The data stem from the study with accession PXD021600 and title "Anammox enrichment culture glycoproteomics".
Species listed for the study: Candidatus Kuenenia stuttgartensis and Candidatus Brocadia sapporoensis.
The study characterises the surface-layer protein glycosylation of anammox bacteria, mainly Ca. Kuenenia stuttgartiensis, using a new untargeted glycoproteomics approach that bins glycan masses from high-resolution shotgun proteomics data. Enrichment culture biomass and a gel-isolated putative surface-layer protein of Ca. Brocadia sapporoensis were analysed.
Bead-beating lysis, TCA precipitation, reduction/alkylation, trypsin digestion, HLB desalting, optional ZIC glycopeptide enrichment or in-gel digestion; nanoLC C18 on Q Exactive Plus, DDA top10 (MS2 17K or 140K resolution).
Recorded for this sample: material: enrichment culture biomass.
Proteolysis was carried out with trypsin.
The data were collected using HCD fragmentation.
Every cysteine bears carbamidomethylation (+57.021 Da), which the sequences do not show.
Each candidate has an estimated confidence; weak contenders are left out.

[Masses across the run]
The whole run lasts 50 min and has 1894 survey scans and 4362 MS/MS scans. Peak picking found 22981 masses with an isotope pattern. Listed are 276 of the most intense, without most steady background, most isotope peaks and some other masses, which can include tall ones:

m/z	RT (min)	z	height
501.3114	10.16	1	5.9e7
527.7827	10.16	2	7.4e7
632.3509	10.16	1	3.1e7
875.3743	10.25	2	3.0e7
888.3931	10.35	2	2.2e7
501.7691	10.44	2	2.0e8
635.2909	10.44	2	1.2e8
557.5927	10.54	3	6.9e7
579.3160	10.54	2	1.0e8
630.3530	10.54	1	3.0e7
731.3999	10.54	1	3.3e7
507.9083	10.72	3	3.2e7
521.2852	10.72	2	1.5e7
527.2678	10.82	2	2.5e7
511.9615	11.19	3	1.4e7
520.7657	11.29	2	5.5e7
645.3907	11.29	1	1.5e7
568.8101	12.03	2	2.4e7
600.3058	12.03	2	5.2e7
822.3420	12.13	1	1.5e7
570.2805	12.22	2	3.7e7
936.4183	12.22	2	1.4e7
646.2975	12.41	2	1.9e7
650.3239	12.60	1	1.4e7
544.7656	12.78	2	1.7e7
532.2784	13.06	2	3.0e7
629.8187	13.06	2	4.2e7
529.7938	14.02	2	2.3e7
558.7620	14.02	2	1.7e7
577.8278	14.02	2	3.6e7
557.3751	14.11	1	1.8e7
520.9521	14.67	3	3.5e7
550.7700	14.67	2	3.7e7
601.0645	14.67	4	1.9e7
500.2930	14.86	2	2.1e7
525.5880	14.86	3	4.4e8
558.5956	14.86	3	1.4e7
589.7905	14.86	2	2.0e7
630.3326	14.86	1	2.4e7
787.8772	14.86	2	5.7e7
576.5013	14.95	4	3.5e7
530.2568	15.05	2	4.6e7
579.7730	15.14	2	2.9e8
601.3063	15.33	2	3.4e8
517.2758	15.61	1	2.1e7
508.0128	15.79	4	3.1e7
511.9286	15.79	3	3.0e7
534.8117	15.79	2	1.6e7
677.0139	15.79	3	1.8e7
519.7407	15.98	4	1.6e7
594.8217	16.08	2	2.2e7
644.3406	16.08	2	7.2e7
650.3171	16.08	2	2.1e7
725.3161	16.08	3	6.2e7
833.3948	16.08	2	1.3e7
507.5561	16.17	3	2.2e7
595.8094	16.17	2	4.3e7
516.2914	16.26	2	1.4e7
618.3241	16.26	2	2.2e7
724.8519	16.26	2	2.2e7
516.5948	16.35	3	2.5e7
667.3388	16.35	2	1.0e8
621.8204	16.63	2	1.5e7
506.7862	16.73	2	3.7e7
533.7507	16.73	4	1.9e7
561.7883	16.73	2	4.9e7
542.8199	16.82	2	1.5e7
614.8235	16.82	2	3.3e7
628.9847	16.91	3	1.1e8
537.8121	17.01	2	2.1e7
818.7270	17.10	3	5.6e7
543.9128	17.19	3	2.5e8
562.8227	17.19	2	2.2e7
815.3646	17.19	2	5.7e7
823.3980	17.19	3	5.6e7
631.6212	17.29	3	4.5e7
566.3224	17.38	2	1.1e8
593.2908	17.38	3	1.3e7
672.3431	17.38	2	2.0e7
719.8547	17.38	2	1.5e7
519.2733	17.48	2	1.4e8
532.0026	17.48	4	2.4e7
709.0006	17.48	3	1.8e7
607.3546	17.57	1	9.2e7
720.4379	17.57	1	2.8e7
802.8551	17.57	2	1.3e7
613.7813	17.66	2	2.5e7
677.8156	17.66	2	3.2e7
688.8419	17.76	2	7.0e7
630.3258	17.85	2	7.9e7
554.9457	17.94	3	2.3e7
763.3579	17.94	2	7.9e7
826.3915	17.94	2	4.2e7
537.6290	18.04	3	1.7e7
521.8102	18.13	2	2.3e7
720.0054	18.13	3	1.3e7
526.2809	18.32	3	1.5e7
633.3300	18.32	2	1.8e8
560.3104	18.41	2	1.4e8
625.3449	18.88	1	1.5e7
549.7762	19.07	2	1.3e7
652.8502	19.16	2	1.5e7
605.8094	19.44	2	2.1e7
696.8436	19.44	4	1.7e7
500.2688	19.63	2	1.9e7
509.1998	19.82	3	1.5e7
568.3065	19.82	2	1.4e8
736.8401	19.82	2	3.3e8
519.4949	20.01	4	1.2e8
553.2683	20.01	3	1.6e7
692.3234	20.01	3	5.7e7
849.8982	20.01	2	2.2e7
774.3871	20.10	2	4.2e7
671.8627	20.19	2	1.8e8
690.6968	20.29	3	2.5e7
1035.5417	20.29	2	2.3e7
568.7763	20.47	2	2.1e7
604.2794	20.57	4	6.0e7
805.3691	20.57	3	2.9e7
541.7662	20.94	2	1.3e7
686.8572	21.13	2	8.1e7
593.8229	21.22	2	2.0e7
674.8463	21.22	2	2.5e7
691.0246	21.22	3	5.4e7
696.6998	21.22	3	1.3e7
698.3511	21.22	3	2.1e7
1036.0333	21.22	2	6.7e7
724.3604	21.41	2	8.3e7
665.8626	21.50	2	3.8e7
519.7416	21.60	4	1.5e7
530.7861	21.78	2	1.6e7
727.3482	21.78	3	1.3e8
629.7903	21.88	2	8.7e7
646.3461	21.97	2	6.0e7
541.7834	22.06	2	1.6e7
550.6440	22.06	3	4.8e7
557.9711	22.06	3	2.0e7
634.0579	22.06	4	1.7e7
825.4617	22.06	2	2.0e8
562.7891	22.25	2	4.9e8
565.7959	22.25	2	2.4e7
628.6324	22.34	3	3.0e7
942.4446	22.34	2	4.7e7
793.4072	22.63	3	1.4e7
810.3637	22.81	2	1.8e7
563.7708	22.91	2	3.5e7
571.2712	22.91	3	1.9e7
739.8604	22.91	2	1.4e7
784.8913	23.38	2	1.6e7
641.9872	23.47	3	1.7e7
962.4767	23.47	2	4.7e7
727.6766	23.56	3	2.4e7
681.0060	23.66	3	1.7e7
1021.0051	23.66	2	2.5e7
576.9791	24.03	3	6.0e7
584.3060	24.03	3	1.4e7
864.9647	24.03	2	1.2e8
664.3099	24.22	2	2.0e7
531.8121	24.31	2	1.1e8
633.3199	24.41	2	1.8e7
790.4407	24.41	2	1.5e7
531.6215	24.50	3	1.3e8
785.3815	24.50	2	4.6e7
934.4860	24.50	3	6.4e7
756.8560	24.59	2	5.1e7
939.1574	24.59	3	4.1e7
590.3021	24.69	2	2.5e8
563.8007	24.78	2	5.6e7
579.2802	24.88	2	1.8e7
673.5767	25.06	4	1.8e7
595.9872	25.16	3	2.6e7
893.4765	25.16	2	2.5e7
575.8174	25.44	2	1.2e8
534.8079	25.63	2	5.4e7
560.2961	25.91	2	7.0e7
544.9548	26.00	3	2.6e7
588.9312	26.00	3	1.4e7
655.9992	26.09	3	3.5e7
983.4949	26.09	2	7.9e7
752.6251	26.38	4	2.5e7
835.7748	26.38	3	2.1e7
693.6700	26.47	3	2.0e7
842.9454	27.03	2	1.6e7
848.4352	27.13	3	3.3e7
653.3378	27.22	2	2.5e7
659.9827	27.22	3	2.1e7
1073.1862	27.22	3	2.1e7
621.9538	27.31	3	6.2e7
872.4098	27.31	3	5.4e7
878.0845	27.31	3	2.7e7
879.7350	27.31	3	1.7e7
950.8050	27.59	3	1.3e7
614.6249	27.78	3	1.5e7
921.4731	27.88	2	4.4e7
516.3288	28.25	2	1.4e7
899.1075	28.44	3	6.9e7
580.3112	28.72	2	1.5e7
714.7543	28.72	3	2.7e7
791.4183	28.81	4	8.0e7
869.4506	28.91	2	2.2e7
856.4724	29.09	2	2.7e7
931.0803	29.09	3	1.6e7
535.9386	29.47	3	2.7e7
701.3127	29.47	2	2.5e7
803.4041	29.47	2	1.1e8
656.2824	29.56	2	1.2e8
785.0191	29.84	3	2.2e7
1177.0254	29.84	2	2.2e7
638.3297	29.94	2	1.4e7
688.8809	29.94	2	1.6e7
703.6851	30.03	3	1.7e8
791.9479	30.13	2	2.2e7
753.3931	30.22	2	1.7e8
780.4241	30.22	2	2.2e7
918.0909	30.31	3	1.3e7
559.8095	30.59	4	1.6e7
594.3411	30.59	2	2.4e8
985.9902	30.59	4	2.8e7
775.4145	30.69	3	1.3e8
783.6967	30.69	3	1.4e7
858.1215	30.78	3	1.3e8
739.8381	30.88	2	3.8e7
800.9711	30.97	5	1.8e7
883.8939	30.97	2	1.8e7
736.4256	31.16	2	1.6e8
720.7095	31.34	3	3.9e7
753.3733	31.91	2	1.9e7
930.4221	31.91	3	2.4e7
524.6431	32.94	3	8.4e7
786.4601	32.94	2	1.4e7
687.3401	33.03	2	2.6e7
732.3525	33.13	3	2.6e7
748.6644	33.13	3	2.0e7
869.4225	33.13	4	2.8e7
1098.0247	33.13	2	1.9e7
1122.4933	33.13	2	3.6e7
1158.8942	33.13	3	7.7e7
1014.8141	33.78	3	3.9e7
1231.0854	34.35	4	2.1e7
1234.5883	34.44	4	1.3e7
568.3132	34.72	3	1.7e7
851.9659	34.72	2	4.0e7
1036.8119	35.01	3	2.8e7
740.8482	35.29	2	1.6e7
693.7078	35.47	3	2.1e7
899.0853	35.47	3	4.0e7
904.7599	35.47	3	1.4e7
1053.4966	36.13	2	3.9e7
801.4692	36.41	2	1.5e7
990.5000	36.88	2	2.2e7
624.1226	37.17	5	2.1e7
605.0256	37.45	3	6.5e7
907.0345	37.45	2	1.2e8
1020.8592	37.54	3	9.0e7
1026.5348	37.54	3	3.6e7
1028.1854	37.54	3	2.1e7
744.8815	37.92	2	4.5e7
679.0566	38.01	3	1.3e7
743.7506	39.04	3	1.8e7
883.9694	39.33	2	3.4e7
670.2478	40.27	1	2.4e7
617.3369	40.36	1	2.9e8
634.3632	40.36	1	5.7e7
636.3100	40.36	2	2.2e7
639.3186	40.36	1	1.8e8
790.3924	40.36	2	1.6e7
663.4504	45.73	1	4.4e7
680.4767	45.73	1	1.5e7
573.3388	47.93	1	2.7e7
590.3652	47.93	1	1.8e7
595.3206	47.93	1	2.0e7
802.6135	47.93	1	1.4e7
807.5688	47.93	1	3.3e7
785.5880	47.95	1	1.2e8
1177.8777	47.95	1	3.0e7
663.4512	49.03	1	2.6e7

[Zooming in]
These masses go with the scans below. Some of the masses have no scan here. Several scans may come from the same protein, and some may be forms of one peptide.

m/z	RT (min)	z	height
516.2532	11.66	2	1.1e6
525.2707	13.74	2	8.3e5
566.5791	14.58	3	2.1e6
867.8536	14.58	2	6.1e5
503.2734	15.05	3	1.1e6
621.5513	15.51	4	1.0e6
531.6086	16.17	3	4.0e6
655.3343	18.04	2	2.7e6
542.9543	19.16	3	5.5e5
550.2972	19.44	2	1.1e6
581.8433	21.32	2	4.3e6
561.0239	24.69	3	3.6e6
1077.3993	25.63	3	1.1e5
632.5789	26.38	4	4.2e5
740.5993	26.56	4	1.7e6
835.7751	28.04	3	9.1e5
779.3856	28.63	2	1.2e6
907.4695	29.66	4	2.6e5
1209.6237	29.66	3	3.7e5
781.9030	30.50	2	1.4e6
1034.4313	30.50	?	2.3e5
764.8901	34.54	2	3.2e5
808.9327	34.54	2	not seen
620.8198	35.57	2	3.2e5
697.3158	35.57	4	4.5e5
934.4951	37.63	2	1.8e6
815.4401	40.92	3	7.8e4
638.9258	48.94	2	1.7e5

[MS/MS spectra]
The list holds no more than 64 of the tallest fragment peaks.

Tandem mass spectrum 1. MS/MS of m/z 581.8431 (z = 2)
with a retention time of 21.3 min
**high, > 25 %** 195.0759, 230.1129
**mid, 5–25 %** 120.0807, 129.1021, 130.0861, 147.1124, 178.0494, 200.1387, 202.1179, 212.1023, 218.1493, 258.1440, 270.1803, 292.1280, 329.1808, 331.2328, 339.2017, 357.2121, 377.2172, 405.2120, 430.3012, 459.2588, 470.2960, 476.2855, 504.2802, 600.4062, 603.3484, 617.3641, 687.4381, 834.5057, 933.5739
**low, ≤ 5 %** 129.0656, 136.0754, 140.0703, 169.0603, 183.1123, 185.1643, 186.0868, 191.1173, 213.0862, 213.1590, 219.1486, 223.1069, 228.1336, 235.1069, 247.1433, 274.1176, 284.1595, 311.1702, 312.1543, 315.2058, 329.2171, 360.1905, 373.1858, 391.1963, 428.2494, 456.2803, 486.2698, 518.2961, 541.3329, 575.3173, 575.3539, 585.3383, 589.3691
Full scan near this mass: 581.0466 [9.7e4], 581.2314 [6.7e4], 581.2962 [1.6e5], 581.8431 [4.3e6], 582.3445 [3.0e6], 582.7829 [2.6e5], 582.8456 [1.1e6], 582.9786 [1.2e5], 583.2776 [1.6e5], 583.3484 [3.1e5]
Annotation:
147.1124: y1 +K
218.1493: y2 +A
331.2328: y3 +I
430.3012: y4 +V
600.4062: y6 +GL
687.4381: y7 +S
834.5057: y8 +F
933.5739: y9 +V
230.1129: b2 +TQ
329.1808: b3 +V
129.1021: y1-H2O
130.0861: y1-NH3
200.1387: y2-H2O
212.1023: b2-H2O
213.0862: b2-NH3
311.1702: b3-H2O
312.1543: b3-NH3
202.1179: a2
185.1643: int LV-CO
213.1590: int LV
219.1486: int VF-CO
228.1336: int QV
235.1069: int FS
247.1433: int VF
258.1440: int SGL
270.1803: int GLV
274.1176: int FSG-H2O
292.1280: int FSG
357.2121: int SGLV
391.1963: int VFSG
405.2120: int FSGL
120.0807: imm(F)
Best hit: TQVFSGLVIAK
Probability correct: 99%
From: Large ribosomal subunit protein bL19 (RPL19, Q1Q245, Kuenenia stuttgartiensis)

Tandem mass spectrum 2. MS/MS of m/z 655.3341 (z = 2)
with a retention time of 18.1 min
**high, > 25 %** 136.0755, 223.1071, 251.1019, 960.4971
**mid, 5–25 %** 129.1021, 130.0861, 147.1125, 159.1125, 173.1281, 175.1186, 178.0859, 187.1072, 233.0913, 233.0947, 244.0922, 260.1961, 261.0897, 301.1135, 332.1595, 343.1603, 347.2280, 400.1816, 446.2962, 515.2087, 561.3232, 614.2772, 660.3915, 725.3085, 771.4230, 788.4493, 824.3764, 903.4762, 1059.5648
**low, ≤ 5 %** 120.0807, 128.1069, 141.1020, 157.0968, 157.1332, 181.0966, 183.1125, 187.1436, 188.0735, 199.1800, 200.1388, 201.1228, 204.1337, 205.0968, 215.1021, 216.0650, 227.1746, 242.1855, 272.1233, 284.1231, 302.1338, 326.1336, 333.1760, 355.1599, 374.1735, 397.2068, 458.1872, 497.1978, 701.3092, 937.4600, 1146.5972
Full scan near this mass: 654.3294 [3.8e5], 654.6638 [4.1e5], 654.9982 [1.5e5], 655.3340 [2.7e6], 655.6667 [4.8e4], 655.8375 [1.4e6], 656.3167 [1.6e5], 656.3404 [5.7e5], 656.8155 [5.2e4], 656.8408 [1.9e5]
Annotation:
147.1125: y1 +K
260.1961: y2 +I
347.2280: y3 +S
446.2962: y4 +V
561.3232: y5 +D
660.3915: y6 +V
788.4493: y7 +Q
903.4762: y8 +D
960.4971: y9 +G
1059.5648: y10 +V
1146.5972: y11 +S
251.1019: b2 +YS
129.1021: y1-H2O
130.0861: y1-NH3
242.1855: y2-H2O
771.4230: y7-NH3
233.0913: b2-H2O
332.1595: b3-H2O
223.1071: a2
157.0968: int VG
159.1125: int SV-CO
173.1281: int SI-CO
183.1125: int SI-H2O
187.1072: int SV
201.1228: int SI
215.1021: int VD
244.0922: int DQ
272.1233: int VGD
284.1231: int DVS-H2O
301.1135: int GDQ
302.1338: int DVS
343.1603: int DQV
400.1816: int VGDQ
458.1872: int DQVD
136.0755: imm(Y)
Best hit: YSVGDQVDVSIK
Probability correct: 99%
From: Large ribosomal subunit protein bL19 (RPL19, Q1Q245, Kuenenia stuttgartiensis)

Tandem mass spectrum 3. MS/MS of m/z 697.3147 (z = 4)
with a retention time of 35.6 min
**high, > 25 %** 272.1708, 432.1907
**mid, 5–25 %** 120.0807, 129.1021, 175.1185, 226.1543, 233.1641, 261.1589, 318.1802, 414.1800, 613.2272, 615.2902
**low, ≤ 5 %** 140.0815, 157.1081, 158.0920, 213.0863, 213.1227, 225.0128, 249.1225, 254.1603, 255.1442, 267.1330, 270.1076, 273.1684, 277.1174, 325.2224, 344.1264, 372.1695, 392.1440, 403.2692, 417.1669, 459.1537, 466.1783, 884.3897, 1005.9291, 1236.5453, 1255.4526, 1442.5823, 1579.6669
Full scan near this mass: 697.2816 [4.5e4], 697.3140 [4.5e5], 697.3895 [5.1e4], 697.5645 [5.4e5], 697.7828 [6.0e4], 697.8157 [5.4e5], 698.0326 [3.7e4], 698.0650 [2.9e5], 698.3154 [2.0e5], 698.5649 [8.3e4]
Annotation: none made
Best hit: no peptide assigned

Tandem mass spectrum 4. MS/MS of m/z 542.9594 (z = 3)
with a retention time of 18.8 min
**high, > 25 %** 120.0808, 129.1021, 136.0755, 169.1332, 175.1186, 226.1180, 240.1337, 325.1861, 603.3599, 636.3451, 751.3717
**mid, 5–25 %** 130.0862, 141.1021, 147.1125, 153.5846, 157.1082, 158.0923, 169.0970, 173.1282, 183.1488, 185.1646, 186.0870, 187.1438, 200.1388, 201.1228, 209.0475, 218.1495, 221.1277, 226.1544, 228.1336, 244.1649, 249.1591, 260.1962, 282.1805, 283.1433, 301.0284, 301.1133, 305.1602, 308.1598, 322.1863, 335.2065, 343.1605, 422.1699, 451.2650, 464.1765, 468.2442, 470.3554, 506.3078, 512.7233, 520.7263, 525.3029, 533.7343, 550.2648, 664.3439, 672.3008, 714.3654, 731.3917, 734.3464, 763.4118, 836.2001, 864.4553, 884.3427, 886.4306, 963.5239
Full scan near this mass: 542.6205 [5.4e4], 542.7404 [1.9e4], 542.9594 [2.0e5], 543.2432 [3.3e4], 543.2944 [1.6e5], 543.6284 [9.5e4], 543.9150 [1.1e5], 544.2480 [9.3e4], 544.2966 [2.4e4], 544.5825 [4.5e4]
Annotation:
175.1186: y1 +R
451.2650: y3 +YI
636.3451: y5 +GQ
751.3717: y6 +N(+0.98)
864.4553: y7 +I
963.5239: y8 +V
664.3439: b5
763.4118: b6 +V
157.1082: y1-H2O
158.0923: y1-NH3
734.3464: y6-NH3
283.1433: a2
301.1133: int N(+0.98)GQ
325.1861: int PQV
464.1765: int N(+0.98)GQY
120.0808: imm(F)
136.0755: imm(Y)
Best hit: FYKPQVIN(+0.98)GQYIR
Probability correct: 99%
From: Diheme cytochrome c (KsCSTR_31120, Q1Q516, Kuenenia stuttgartiensis)

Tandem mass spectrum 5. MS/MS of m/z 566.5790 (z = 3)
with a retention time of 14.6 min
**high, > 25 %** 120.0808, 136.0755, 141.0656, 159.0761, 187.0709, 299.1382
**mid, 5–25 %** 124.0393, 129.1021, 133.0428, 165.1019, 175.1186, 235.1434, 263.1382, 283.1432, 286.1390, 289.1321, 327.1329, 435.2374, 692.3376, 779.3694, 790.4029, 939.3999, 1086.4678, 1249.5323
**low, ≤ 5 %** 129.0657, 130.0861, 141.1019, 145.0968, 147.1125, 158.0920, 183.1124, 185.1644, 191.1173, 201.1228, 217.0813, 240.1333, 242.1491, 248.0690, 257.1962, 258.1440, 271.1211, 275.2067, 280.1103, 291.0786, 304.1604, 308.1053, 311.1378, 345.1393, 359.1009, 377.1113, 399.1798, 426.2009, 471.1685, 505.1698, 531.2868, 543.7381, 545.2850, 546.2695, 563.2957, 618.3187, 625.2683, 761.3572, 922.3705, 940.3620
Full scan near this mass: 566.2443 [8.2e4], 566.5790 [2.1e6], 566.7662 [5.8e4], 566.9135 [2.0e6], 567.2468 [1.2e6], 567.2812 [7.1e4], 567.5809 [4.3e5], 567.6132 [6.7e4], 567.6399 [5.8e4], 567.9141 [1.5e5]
Annotation:
147.1125: y1 +K
275.2067: y2 +K
435.2374: y3 +C
563.2957: y4 +Q
692.3376: y5 +E
779.3694: y6 +S
939.3999: y7 +C
1086.4678: y8 +F
543.7381: y8(2+)
1249.5323: y9 +Y
625.2683: y9(2+)
187.0709: b2 +GE
286.1390: b3 +V
129.1021: y1-H2O
130.0861: y1-NH3
257.1962: y2-H2O
545.2850: y4-H2O
546.2695: y4-NH3
761.3572: y6-H2O
922.3705: y7-NH3
159.0761: a2
258.1440: a3
217.0813: int SE
235.1434: int VY-CO
248.0690: int CS
263.1382: int VY
280.1103: int FC-CO
283.1432: int YF-CO
289.1321: int CK
299.1382: int YY-CO
308.1053: int FC
311.1378: int YF
327.1329: int YY
345.1393: int SEQ
359.1009: int CSE-H2O
377.1113: int CSE
426.2009: int VYY
471.1685: int YFC
505.1698: int CSEQ
120.0808: imm(F)
133.0428: imm(C(cam))
136.0755: imm(Y)
Best hit: GEVYYFCSEQCKK
Probability correct: 99%
From: Copper-transporting P-type ATPase (actP, Q1Q2X0, Kuenenia stuttgartiensis)

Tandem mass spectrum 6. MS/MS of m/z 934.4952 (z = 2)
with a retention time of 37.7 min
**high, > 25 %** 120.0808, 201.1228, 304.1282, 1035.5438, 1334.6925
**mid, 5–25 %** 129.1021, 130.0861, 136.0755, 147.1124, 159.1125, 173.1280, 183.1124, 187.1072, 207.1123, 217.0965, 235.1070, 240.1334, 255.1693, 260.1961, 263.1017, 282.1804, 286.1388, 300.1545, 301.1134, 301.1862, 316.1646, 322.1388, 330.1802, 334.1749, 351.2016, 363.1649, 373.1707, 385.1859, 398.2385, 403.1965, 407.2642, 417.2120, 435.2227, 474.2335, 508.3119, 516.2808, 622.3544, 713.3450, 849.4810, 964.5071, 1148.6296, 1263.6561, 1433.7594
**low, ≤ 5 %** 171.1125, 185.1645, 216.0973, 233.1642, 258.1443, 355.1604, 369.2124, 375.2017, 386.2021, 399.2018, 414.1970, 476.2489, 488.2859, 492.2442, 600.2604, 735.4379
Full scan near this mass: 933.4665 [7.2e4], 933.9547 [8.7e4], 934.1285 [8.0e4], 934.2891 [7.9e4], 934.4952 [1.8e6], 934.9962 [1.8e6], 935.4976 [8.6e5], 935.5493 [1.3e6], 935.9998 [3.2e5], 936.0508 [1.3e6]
Annotation:
147.1124: y1 +K
260.1961: y2 +I
407.2642: y3 +F
508.3119: y4 +T
622.3544: y5 +N
735.4379: y6 +I
849.4810: y7 +N
964.5071: y8 +D
1035.5438: y9 +A
1148.6296: y10 +L
1263.6561: y11 +D
1334.6925: y12 +A
1433.7594: y13 +V
201.1228: b2 +LS
435.2227: b4 +FS
129.1021: y1-H2O
130.0861: y1-NH3
183.1124: b2-H2O
330.1802: b3-H2O
417.2120: b4-H2O
516.2808: b5-H2O
173.1280: a2
159.1125: int SV-CO
171.1125: int VA
187.1072: int SV
207.1123: int SF-CO
216.0973: int NT
217.0965: int SF-H2O
235.1070: int SF
240.1334: int SVA-H2O
258.1443: int SVA
286.1388: int VAD
300.1545: int ADL
301.1134: int ADN
304.1282: int SFS-H2O
316.1646: int FSV-H2O
322.1388: int SFS
334.1749: int FSV
363.1649: int NTF
373.1707: int SVAD
414.1970: int LADN
476.2489: int INTF
120.0808: imm(F)
Best hit: LSFSVADLADNINTFIK
Probability correct: 99%
From: Large ribosomal subunit protein uL1 (rplA, Q1Q131, Kuenenia stuttgartiensis)

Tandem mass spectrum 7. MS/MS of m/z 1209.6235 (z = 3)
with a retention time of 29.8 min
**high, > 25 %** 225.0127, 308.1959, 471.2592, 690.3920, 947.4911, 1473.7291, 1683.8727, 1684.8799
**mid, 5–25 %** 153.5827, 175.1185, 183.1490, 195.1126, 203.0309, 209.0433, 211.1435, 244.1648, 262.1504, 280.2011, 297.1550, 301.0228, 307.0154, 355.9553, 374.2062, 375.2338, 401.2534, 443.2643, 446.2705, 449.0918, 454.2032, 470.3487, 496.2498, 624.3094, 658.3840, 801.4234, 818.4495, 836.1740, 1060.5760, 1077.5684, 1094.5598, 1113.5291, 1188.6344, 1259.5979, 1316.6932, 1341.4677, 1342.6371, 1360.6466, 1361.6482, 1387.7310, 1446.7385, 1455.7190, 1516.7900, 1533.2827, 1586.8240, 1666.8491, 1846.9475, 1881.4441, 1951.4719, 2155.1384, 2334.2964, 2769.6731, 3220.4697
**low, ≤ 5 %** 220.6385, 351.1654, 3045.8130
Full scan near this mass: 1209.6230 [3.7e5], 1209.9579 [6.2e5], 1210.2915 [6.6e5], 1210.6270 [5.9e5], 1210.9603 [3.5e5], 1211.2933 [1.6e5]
Annotation:
175.1185: y1 +R
262.1504: y2 +S
375.2338: y3 +I
446.2705: y4 +A
690.3920: y6 +PF
818.4495: y7 +Q
947.4911: y8 +E
1060.5760: y9 +I
1188.6344: y10 +Q
1316.6932: y11 +Q
1387.7310: y12 +A
1586.8240: y14 +AQ
1683.8727: y15 +P
1846.9475: y16 +Y
1077.5684: y19(2+) +PPL
1259.5979: b12
1360.6466: b13 +T
1473.7291: b14 +I
801.4234: y7-NH3
1666.8491: y15-NH3
297.1550: b4-H2O
1113.5291: b11-H2O
1342.6371: b13-H2O
1455.7190: b14-H2O
183.1490: int IP-CO
195.1126: int PP
211.1435: int IP
308.1959: int IPP
374.2062: int PLY
454.2032: int SHQT
471.2592: int PPLY
496.2498: int PAQAQ
624.3094: int PAQAQQ
1361.6482: b13 isotope
1684.8799: y15 isotope
Best hit: GISGYSQTISHQTIPPLYPAQAQQIEQPFAISR
Probability correct: 99%
From: Biotin carboxyl carrier protein of acetyl-CoA carboxylase (accB, Q1Q0S2, Kuenenia stuttgartiensis)

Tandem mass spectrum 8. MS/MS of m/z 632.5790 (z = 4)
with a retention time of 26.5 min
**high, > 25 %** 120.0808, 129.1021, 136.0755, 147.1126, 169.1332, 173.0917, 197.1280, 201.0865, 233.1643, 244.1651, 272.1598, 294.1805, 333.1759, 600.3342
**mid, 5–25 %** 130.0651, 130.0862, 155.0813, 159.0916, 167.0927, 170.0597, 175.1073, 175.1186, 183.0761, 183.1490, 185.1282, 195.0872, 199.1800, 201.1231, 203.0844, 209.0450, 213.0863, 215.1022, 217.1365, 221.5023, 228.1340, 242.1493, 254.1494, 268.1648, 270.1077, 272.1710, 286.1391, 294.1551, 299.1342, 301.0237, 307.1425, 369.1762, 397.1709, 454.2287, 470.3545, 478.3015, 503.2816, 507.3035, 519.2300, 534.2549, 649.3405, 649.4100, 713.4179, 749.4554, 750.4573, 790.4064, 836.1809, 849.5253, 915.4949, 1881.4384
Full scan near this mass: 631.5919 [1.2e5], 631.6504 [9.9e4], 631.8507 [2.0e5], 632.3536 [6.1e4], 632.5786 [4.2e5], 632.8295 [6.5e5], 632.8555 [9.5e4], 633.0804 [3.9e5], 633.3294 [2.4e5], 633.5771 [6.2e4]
Annotation:
147.1126: y1 +K
333.1759: y3 +GE
167.0927: y3(2+)
503.2816: y5 +GI
600.3342: y6 +P
713.4179: y7 +L
915.4949: y9 +AM
242.1493: b2 +LQ
649.3405: b6
129.1021: y1-H2O
130.0862: y1-NH3
228.1340: int GIG
268.1648: int LPG
294.1551: int GHV
454.2287: int PGIGE
Best hit: LQGHVNINTATEAQLAMLPGIGEK and a sodium ion in place of a proton (+21.982 Da), position not fixed by the fragments
Probability correct: 40%
From: Helix-hairpin-helix domain-containing protein (kustc0678, Q1PW28, Kuenenia stuttgartiensis), if the peptide is right

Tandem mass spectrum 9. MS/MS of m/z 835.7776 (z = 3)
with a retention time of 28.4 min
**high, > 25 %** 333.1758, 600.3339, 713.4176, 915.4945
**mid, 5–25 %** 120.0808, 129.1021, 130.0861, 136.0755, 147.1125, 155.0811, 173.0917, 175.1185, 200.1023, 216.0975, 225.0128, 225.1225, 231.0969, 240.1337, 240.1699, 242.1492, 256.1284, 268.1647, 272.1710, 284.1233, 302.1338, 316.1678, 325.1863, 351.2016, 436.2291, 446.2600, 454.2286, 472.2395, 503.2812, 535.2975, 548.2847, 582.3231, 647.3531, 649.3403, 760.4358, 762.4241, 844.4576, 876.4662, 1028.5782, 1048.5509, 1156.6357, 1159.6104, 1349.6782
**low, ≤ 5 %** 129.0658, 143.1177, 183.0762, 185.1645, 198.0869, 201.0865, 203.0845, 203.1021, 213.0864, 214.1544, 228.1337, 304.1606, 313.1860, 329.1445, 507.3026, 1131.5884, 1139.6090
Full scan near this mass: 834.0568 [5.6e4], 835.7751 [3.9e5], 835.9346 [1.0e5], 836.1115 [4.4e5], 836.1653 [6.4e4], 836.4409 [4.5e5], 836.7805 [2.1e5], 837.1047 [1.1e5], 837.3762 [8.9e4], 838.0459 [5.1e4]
Annotation:
147.1125: y1 +K
333.1758: y3 +GE
446.2600: y4 +I
503.2812: y5 +G
600.3339: y6 +P
713.4176: y7 +L
844.4576: y8 +M
915.4945: y9 +A
1028.5782: y10 +L
1156.6357: y11 +Q
242.1492: b2 +LQ
436.2291: b4 +GH
535.2975: b5 +V
649.3403: b6 +N
762.4241: b7 +I
876.4662: b8 +N
1048.5509: b10 +TA
1349.6782: b13 +TEA
129.1021: y1-H2O
130.0861: y1-NH3
582.3231: y6-H2O
1139.6090: y11-NH3
225.1225: b2-NH3
316.1678: b6-H2O(2+)
1131.5884: b11-H2O
214.1544: a2
507.3026: a5
155.0811: int PG
173.0917: int TA
183.0762: int EA-H2O
198.0869: int NT-H2O
200.1023: int AQ
201.0865: int EA
203.0845: int AM
203.1021: int TE-CO
213.0864: int TE-H2O
216.0975: int NT
228.1337: int NI
231.0969: int TE
268.1647: int LPG
284.1233: int ATE-H2O
302.1338: int ATE
313.1860: int AQL
325.1863: int PGIG
329.1445: int EAQ
454.2286: int PGIGE
Best hit: LQGHVNINTATEAQLAMLPGIGEK
Probability correct: 99%
From: Helix-hairpin-helix domain-containing protein (kustc0678, Q1PW28, Kuenenia stuttgartiensis)

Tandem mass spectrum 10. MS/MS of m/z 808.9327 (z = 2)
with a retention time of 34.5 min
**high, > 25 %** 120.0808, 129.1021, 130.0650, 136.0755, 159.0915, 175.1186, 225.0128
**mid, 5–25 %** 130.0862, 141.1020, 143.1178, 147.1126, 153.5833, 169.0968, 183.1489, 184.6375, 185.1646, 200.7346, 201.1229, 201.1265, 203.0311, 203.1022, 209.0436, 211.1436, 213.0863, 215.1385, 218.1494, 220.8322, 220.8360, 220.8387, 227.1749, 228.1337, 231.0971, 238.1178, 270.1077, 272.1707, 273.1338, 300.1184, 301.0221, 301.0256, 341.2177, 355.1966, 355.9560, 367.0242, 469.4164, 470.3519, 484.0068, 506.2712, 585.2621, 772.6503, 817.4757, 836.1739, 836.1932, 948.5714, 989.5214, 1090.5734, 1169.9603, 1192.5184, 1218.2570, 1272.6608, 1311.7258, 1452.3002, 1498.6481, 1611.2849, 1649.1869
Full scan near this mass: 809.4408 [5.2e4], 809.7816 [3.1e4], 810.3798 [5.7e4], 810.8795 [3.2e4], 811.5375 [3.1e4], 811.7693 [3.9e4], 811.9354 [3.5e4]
Annotation:
175.1186: y1 +R
817.4757: y7
989.5214: y9 +GD
1090.5734: y10 +T
227.1749: b2 +IL
341.2177: b3 +N
159.0915: imm(W)
Best hit: ILNWTGDISDILTR
Probability correct: 90%
From: Protein HflC (KSMBR1_2413, Q1PW92, Kuenenia stuttgartiensis)

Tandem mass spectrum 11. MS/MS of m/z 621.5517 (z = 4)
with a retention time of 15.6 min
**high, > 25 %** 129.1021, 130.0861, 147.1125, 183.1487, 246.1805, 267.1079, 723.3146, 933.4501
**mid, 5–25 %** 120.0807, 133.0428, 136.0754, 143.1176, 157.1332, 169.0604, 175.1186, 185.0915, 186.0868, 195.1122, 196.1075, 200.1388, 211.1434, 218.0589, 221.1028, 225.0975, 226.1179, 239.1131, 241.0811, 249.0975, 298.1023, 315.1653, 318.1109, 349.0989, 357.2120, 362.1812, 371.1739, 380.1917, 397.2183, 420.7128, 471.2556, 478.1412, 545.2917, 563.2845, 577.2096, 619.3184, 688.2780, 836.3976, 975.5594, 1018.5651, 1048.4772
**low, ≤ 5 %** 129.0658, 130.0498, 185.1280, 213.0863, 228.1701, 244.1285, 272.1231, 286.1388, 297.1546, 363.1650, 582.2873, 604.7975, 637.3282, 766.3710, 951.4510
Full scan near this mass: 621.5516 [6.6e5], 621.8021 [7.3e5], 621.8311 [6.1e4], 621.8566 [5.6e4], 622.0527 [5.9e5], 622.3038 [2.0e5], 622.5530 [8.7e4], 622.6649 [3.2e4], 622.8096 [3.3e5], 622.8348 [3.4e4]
Annotation:
147.1125: y1 +K
246.1805: y2 +V
563.2845: y5 +GME
723.3146: y6 +C
836.3976: y7 +I
933.4501: y8 +P
1048.4772: y9 +D
267.1079: b2 +HE
380.1917: b3 +I
637.3282: b5 +KE
766.3710: b6 +E
951.4510: b8 +GQ
129.1021: y1-H2O
130.0861: y1-NH3
228.1701: y2-H2O
357.2120: y3-H2O
249.0975: b2-H2O
362.1812: b3-H2O
619.3184: b5-H2O
239.1131: a2
183.1487: int PI-CO
185.0915: int DP-CO
186.0868: int GQ
200.1388: int AK
211.1434: int PI
213.0863: int DP
218.0589: int CG
244.1285: int KD
286.1388: int EGV
315.1653: int AKD
318.1109: int GME
349.0989: int CGM
371.1739: int PIC
478.1412: int CGME
688.2780: int PICGME
133.0428: imm(C(cam))
Best hit: HEIKEEGQEGVAKDPICGMEVK
Probability correct: 99%
From: Copper-transporting P-type ATPase (actP, Q1Q2X0, Kuenenia stuttgartiensis)

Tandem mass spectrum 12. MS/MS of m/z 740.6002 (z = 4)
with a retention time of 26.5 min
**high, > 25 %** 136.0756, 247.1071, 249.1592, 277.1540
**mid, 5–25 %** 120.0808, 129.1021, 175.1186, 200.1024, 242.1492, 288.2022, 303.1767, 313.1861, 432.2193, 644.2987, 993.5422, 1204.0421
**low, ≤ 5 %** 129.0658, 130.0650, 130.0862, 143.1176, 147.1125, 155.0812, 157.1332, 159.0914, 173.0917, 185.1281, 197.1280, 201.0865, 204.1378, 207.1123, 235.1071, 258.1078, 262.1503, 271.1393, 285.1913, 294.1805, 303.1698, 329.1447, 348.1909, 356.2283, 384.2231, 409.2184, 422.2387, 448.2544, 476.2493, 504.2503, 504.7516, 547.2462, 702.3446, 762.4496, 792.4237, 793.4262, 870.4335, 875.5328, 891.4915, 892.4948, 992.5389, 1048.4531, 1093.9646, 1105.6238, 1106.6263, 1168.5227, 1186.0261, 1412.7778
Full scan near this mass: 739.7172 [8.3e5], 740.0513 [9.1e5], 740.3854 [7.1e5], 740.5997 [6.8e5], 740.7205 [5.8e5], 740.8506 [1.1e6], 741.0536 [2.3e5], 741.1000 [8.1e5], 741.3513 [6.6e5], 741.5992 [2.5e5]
Annotation: none made
Best hit: not identified

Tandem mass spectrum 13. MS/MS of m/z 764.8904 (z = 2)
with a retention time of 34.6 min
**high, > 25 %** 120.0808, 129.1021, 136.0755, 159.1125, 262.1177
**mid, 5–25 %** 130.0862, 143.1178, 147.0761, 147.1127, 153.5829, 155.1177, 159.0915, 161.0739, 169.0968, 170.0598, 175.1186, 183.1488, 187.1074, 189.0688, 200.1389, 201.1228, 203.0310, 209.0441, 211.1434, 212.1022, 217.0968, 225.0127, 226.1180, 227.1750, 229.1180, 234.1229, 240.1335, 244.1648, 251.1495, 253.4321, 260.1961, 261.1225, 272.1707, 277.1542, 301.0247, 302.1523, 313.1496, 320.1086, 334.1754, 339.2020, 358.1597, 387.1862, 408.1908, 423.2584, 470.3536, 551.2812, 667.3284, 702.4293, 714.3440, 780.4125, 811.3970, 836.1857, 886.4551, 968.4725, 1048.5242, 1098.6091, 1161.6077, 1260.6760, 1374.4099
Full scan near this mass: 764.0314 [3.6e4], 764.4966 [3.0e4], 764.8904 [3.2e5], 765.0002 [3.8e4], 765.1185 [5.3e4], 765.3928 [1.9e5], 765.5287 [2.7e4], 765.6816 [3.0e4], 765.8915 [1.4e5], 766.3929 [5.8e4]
Annotation:
147.1127: y1 +K
260.1961: y2 +L
423.2584: y3 +Y
667.3284: y5 +DE
780.4125: y6 +I
968.4725: y8 +GM
187.1074: b2 +SV
334.1754: b3 +F
129.1021: y1-H2O
130.0862: y1-NH3
169.0968: b2-H2O
159.1125: a2
302.1523: int IGM
358.1597: int IDE
120.0808: imm(F)
136.0755: imm(Y)
Best hit: SVFNIGMIDEYLK
Probability correct: 99%
From: L,D-transpeptidase YkuD (ykuD, Q1Q4S4, Kuenenia stuttgartiensis)

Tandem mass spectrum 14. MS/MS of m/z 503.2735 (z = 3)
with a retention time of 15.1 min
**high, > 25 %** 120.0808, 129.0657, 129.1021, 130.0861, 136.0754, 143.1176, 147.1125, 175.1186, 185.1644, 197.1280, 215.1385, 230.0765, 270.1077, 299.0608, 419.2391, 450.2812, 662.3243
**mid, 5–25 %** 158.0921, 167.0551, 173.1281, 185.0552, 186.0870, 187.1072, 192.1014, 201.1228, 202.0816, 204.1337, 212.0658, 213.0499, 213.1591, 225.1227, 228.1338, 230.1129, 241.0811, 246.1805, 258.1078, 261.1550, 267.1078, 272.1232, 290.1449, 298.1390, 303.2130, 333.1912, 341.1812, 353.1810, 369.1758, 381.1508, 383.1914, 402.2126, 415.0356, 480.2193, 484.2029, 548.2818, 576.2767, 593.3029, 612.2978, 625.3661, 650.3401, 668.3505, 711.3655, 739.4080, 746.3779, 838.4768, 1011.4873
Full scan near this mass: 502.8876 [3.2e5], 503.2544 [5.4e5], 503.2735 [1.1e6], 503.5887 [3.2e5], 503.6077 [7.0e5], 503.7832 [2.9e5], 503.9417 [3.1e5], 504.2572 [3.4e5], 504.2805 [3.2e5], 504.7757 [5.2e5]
Annotation:
147.1125: y1 +K
246.1805: y2 +V
625.3661: y5 +HEI
739.4080: y6 +N
838.4768: y7 +V
129.1021: y1-H2O
130.0861: y1-NH3
225.1227: b2-H2O
353.1810: b3-H2O
215.1385: a2
Best hit: EIQEGIVNHEIVK
Probability correct: 90%
From: UspA domain-containing protein (KsCSTR_29220, Q1Q5U2, Kuenenia stuttgartiensis)

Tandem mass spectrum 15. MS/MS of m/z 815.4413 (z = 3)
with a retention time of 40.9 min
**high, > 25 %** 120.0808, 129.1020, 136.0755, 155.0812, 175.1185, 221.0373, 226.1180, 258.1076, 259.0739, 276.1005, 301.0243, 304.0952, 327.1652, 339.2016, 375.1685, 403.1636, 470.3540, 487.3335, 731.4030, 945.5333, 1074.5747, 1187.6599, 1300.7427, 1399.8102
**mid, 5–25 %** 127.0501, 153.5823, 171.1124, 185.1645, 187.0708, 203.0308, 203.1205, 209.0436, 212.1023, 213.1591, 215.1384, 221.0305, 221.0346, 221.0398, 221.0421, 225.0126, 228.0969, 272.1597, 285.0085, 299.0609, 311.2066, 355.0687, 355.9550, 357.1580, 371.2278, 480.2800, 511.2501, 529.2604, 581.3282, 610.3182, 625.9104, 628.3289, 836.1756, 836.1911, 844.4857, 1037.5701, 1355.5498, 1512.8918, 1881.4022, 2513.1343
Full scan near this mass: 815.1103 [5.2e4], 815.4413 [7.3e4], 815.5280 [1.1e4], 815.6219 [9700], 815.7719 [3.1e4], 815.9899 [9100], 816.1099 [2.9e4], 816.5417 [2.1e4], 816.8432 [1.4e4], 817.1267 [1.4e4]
Annotation:
175.1185: y1 +R
487.3335: y4 +ALK
731.4030: y6 +ED
844.4857: y7 +L
945.5333: y8 +T
1074.5747: y9 +E
1187.6599: y10 +L
1300.7427: y11 +I
1399.8102: y12 +V
1512.8918: y13 +L
304.0952: b3 +N(+0.98)GM
403.1636: b4 +V
276.1005: a3
375.1685: a4
258.1076: int GEA
272.1597: int SAL
371.2278: int SALV
Best hit: N(+0.98)GMVLGEASALVILETLEDALKR picked at isotope +1
Probability correct: 90%
From: 3-oxoacyl-(Acyl-carrier-protein) synthase, KASII (KsCSTR_20960, A0A6G7GPN6, Kuenenia stuttgartiensis)

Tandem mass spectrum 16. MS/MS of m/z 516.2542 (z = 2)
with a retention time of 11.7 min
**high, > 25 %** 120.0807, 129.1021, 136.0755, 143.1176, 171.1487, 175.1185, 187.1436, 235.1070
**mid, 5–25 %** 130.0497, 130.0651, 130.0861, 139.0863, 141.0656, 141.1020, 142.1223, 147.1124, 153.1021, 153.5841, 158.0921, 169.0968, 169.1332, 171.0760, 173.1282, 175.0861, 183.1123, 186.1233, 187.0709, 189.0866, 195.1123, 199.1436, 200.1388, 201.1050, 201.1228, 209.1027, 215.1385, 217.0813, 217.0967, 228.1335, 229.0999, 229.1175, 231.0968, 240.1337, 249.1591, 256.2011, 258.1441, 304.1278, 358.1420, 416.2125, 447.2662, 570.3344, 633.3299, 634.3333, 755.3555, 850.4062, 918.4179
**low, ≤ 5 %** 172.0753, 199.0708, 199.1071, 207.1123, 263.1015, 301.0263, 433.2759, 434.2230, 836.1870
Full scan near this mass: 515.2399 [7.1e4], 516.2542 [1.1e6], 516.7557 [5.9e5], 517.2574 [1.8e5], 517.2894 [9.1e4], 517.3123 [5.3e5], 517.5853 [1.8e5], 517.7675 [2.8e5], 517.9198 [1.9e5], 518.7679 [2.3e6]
Annotation:
147.1124: y1 +K
434.2230: y4 +GTE
755.3555: y7 +ASY
918.4179: y8 +Y
129.1021: y1-H2O
130.0861: y1-NH3
258.1441: y2-H2O
416.2125: y4-H2O
209.1027: y4-NH3(2+)
249.1591: a2
136.0755: imm(Y)
Best hit: IYASYGTEK
Probability correct: 99%
From: NADP-reducing hydrogenase subunit HndC (nuoF, Q1PW49, Kuenenia stuttgartiensis)

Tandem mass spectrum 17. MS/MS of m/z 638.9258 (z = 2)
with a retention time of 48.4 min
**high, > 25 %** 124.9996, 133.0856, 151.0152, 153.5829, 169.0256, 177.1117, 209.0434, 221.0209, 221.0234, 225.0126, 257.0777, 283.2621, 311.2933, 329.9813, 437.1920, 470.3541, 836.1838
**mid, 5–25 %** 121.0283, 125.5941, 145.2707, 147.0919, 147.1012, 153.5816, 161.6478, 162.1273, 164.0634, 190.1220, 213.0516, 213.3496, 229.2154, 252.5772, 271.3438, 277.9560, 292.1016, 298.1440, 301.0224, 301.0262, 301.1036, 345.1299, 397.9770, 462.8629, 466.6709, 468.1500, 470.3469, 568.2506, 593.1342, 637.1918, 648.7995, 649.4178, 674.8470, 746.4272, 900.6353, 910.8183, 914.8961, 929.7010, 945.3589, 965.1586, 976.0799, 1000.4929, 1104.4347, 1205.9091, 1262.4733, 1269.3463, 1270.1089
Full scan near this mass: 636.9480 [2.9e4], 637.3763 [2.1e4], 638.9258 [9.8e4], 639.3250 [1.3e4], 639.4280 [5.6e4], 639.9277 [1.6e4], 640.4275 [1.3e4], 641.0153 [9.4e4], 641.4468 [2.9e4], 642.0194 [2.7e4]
Annotation: none made
Best hit: no peptide assigned

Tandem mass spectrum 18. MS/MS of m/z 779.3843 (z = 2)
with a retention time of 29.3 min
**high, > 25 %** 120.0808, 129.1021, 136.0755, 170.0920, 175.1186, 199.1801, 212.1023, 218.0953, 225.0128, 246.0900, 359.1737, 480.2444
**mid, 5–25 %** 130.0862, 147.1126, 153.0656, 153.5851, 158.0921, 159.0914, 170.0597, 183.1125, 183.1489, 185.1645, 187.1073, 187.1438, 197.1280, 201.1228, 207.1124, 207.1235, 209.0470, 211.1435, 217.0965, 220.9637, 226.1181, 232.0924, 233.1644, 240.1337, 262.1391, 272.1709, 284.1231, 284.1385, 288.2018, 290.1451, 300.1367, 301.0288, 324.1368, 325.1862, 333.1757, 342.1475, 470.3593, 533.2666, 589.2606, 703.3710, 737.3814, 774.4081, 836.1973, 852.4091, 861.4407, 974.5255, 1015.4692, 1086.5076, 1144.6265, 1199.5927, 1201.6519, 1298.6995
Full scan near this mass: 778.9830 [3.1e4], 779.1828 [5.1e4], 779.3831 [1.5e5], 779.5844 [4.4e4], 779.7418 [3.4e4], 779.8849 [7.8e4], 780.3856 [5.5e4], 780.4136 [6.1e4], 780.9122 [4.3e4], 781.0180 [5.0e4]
Annotation:
147.1126: y1 +K
262.1391: y2 +D
333.1757: y3 +A
480.2444: y4 +F
737.3814: y7 +GSL
852.4091: y8 +D
1015.4692: y9 +Y
1086.5076: y10 +A
1199.5927: y11 +I
246.0900: b2 +NM
359.1737: b3 +L
129.1021: y1-H2O
130.0862: y1-NH3
342.1475: b3-NH3
218.0953: a2
183.1125: int SL-H2O
201.1228: int SL
120.0808: imm(F)
136.0755: imm(Y)
Best hit: NMLIAYDGSLFADK
Probability correct: 99%
From: UspA domain-containing protein (KsCSTR_29220, Q1Q5U2, Kuenenia stuttgartiensis)

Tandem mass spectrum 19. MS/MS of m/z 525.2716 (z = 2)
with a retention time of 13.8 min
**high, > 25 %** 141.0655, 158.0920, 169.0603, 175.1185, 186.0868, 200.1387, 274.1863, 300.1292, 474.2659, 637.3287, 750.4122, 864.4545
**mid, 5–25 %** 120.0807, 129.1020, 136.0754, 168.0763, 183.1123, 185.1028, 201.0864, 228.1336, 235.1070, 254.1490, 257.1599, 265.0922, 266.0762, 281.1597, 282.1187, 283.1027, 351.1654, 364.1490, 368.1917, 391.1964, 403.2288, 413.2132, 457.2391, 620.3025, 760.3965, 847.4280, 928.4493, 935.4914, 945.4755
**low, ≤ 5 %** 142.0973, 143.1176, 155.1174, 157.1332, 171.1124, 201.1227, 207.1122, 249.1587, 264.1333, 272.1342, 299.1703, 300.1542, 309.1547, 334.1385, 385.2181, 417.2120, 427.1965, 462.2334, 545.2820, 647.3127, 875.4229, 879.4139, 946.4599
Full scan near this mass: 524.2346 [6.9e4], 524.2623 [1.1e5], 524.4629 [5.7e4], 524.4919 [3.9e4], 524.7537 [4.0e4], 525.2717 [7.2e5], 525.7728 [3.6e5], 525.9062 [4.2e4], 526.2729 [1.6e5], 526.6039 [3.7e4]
Annotation:
175.1185: y1 +R
274.1863: y2 +V
403.2288: y3 +E
474.2659: y4 +A
637.3287: y5 +Y
750.4122: y6 +I
864.4545: y7 +N
935.4914: y8 +A
186.0868: b2 +NA
300.1292: b3 +N
413.2132: b4 +I
647.3127: b6 +YA
875.4229: b8 +EV
257.1599: y2-NH3
385.2181: y3-H2O
457.2391: y4-NH3
620.3025: y5-NH3
847.4280: y7-NH3
168.0763: b2-H2O
169.0603: b2-NH3
282.1187: b3-H2O
283.1027: b3-NH3
158.0920: a2
272.1342: a3
200.1387: int NI-CO
201.0864: int AE
207.1122: int YA-CO
228.1336: int NI
235.1070: int YA
299.1703: int ANI
300.1542: int AEV
364.1490: int YAE
391.1964: int NIY
462.2334: int ANIY
136.0754: imm(Y)
Best hit: NANIYAEVR
Probability correct: 99%
From: 3-oxoacyl-(Acyl-carrier-protein) synthase, KASII (KsCSTR_20960, A0A6G7GPN6, Kuenenia stuttgartiensis)

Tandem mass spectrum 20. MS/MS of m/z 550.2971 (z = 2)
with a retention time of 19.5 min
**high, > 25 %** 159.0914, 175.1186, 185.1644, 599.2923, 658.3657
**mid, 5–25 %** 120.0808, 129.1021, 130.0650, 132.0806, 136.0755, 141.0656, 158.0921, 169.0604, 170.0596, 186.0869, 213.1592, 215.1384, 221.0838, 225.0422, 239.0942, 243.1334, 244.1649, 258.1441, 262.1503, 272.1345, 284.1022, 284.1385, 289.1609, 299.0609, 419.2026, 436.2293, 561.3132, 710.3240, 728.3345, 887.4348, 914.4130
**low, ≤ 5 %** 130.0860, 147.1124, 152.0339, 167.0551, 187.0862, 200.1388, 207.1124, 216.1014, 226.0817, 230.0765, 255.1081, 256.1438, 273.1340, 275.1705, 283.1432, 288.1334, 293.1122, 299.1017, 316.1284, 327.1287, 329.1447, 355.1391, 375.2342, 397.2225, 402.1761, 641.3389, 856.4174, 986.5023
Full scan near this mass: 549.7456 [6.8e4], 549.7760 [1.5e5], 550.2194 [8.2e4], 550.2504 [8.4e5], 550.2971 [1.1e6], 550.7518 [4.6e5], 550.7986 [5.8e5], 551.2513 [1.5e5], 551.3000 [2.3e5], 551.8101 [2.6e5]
Annotation:
175.1186: y1 +R
262.1503: y2 +S
375.2342: y3 +L
561.3132: y4 +W
658.3657: y5 +P
887.4348: y7 +ND
986.5023: y8 +V
213.1592: b2 +LV
158.0921: y1-NH3
641.3389: y5-NH3
185.1644: a2
230.0765: int ND
256.1438: int PW-CO
284.1385: int PW
327.1287: int NDP
329.1447: int VND
397.2225: int PWL
159.0914: imm(W)
Best hit: LVNDPWLSR
Probability correct: 99%
From: Globin-sensor domain-containing protein (KsCSTR_03340, Q1PXZ5, Kuenenia stuttgartiensis)

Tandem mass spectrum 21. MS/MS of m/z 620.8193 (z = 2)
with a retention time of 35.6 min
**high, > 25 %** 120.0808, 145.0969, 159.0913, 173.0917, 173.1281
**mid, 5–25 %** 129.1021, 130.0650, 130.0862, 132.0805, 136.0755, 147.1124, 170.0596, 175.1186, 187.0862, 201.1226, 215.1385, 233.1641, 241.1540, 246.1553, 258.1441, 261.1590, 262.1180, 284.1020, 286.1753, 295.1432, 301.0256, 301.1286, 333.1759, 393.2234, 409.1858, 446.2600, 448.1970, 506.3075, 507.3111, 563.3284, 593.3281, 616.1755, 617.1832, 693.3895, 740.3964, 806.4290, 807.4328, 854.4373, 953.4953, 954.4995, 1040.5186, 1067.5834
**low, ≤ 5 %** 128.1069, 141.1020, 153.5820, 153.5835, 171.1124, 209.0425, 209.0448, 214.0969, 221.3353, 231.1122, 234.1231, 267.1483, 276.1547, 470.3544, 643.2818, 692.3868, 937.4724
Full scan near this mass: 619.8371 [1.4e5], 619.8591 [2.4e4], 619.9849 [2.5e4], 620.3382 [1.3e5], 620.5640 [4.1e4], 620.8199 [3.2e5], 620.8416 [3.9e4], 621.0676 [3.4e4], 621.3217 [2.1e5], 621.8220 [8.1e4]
Annotation:
147.1124: y1 +K
276.1547: y2 +E
333.1759: y3 +G
446.2600: y4 +L
593.3281: y5 +F
740.3964: y6 +F
854.4373: y7 +N
1040.5186: y8 +W
201.1226: b2 +SL
129.1021: y1-H2O
130.0862: y1-NH3
258.1441: y2-H2O
173.1281: a2
171.1124: int LG
233.1641: int FL-CO
234.1231: int NF-CO
261.1590: int FL
262.1180: int NF
267.1483: int FF-CO
295.1432: int FF
301.1286: int WN
409.1858: int NFF
448.1970: int WNF
120.0808: imm(F)
159.0913: imm(W)
Best hit: SLWNFFLGEK
Probability correct: 99%
From: Putative Na(+)-translocating NADH-quinone reductase subunit F (NqrF, Q1Q254, Kuenenia stuttgartiensis)

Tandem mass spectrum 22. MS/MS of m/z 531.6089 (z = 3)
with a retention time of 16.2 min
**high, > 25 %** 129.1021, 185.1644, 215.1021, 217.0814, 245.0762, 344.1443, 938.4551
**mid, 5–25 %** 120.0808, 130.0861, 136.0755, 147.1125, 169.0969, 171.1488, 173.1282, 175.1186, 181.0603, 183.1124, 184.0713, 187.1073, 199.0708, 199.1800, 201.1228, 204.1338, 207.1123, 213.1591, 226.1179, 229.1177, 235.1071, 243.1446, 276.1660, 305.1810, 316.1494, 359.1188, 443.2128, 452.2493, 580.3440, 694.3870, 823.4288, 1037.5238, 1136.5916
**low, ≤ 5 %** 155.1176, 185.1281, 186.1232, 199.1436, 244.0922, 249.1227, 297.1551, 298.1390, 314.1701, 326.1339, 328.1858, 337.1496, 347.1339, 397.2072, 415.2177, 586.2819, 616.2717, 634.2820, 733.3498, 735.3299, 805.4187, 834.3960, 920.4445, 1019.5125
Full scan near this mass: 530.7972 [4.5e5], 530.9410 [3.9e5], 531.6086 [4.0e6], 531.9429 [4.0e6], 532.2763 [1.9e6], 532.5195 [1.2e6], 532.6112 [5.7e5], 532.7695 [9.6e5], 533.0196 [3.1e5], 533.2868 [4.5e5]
Annotation:
147.1125: y1 +K
204.1338: y2 +G
305.1810: y3 +T
452.2493: y4 +F
580.3440: y5 +K
694.3870: y6 +N
823.4288: y7 +E
938.4551: y8 +D
1037.5238: y9 +V
1136.5916: y10 +V
213.1591: b2 +IV
328.1858: b3 +D
129.1021: y1-H2O
130.0861: y1-NH3
186.1232: y2-H2O
187.1073: y2-NH3
805.4187: y7-H2O
920.4445: y8-H2O
1019.5125: y9-H2O
185.1644: a2
314.1701: int VVD
326.1339: int VDE-H2O
344.1443: int VDE
359.1188: int DEN
443.2128: int VDEV
120.0808: imm(F)
Best hit: IVDEVVDENKFTGK
Probability correct: 99%
From: GatB/YqeY domain-containing protein (kuste2370, Q1Q6C1, Kuenenia stuttgartiensis)

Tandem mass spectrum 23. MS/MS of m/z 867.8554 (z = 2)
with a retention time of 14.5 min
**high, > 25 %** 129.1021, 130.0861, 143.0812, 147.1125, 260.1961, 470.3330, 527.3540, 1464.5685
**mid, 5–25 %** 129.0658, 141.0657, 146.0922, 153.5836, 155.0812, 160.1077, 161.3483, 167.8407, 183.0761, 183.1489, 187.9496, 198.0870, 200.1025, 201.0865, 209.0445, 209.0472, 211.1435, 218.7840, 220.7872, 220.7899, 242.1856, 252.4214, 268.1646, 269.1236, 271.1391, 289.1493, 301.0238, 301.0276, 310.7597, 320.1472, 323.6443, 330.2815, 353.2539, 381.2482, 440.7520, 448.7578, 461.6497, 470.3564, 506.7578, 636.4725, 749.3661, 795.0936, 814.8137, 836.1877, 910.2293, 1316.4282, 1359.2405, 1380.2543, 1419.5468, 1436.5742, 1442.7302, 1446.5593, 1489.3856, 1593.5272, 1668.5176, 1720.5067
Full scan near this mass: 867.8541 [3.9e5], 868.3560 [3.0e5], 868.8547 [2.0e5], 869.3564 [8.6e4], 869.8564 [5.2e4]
Annotation: none made
Best hit: no confident match

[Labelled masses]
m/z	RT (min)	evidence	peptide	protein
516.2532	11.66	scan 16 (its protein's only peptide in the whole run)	IYASYGTEK	nuoF (rests on one peptide)
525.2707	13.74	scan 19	NANIYAEVR	3-oxoacyl-(Acyl-carrier-protein) synthase, KASII (A0A6G7GPN6)
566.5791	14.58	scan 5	GEVYYFCSEQCKK	actP
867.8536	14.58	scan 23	unknown	-
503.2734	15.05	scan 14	EIQEGIVNHEIVK	UspA domain-containing protein (Q1Q5U2)
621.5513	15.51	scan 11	HEIKEEGQEGVAKDPICGMEVK	actP
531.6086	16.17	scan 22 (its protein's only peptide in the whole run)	IVDEVVDENKFTGK	GatB/YqeY domain-containing protein (Q1Q6C1) (rests on one peptide)
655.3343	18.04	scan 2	YSVGDQVDVSIK	RPL19
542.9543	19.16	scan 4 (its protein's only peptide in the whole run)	FYKPQVIN(+0.98)GQYIR	Diheme cytochrome c (Q1Q516) (rests on one peptide)
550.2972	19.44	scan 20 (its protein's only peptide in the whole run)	LVNDPWLSR	Globin-sensor domain-containing protein (Q1PXZ5) (rests on one peptide)
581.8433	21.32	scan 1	TQVFSGLVIAK	RPL19
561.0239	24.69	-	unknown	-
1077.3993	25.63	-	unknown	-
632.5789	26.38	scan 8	LQGHVNINTATEAQLAMLPGIGEK, carrying a sodium ion in place of a proton (+21.982 Da) at an undetermined site (only a guess)	Helix-hairpin-helix domain-containing protein (Q1PW28), if the peptide is right
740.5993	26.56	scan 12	unknown	-
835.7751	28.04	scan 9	LQGHVNINTATEAQLAMLPGIGEK	Helix-hairpin-helix domain-containing protein (Q1PW28)
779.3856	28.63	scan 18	NMLIAYDGSLFADK	UspA domain-containing protein (Q1Q5U2)
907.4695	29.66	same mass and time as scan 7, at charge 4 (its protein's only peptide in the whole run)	GISGYSQTISHQTIPPLYPAQAQQIEQPFAISR	accB (rests on one peptide)
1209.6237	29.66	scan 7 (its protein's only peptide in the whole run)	GISGYSQTISHQTIPPLYPAQAQQIEQPFAISR	accB (rests on one peptide)
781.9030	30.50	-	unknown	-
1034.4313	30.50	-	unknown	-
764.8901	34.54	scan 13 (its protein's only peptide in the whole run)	SVFNIGMIDEYLK	ykuD (rests on one peptide)
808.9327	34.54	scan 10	ILNWTGDISDILTR	Protein HflC (Q1PW92)
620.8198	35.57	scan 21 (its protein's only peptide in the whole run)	SLWNFFLGEK	NqrF (rests on one peptide)
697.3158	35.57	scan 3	unknown	-
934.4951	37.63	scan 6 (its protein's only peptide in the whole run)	LSFSVADLADNINTFIK	rplA (rests on one peptide)
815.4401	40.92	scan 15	N(+0.98)GMVLGEASALVILETLEDALKR picked at isotope +1	3-oxoacyl-(Acyl-carrier-protein) synthase, KASII (A0A6G7GPN6)
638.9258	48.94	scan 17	unknown	-

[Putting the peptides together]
- Scans 1 and 2: 2 peptides of Large ribosomal subunit protein bL19 (RPL19, Q1Q245, Kuenenia stuttgartiensis). These scans cover residues 24-35 and 44-54 of its 120 residues.
- Scans 5 and 11: 2 peptides of Copper-transporting P-type ATPase (actP, Q1Q2X0, Kuenenia stuttgartiensis). These scans cover residues 45-66 and 78-90 of its 98 residues.
- Scans 14 and 18: 2 peptides of UspA domain-containing protein (KsCSTR_29220, Q1Q5U2, Kuenenia stuttgartiensis). These scans cover residues 98-110 and 161-174 of its 279 residues.
- Scans 15 and 19: 2 peptides of 3-oxoacyl-(Acyl-carrier-protein) synthase, KASII (KsCSTR_20960, A0A6G7GPN6, Kuenenia stuttgartiensis). These scans cover residues 227-258 of its 412 residues.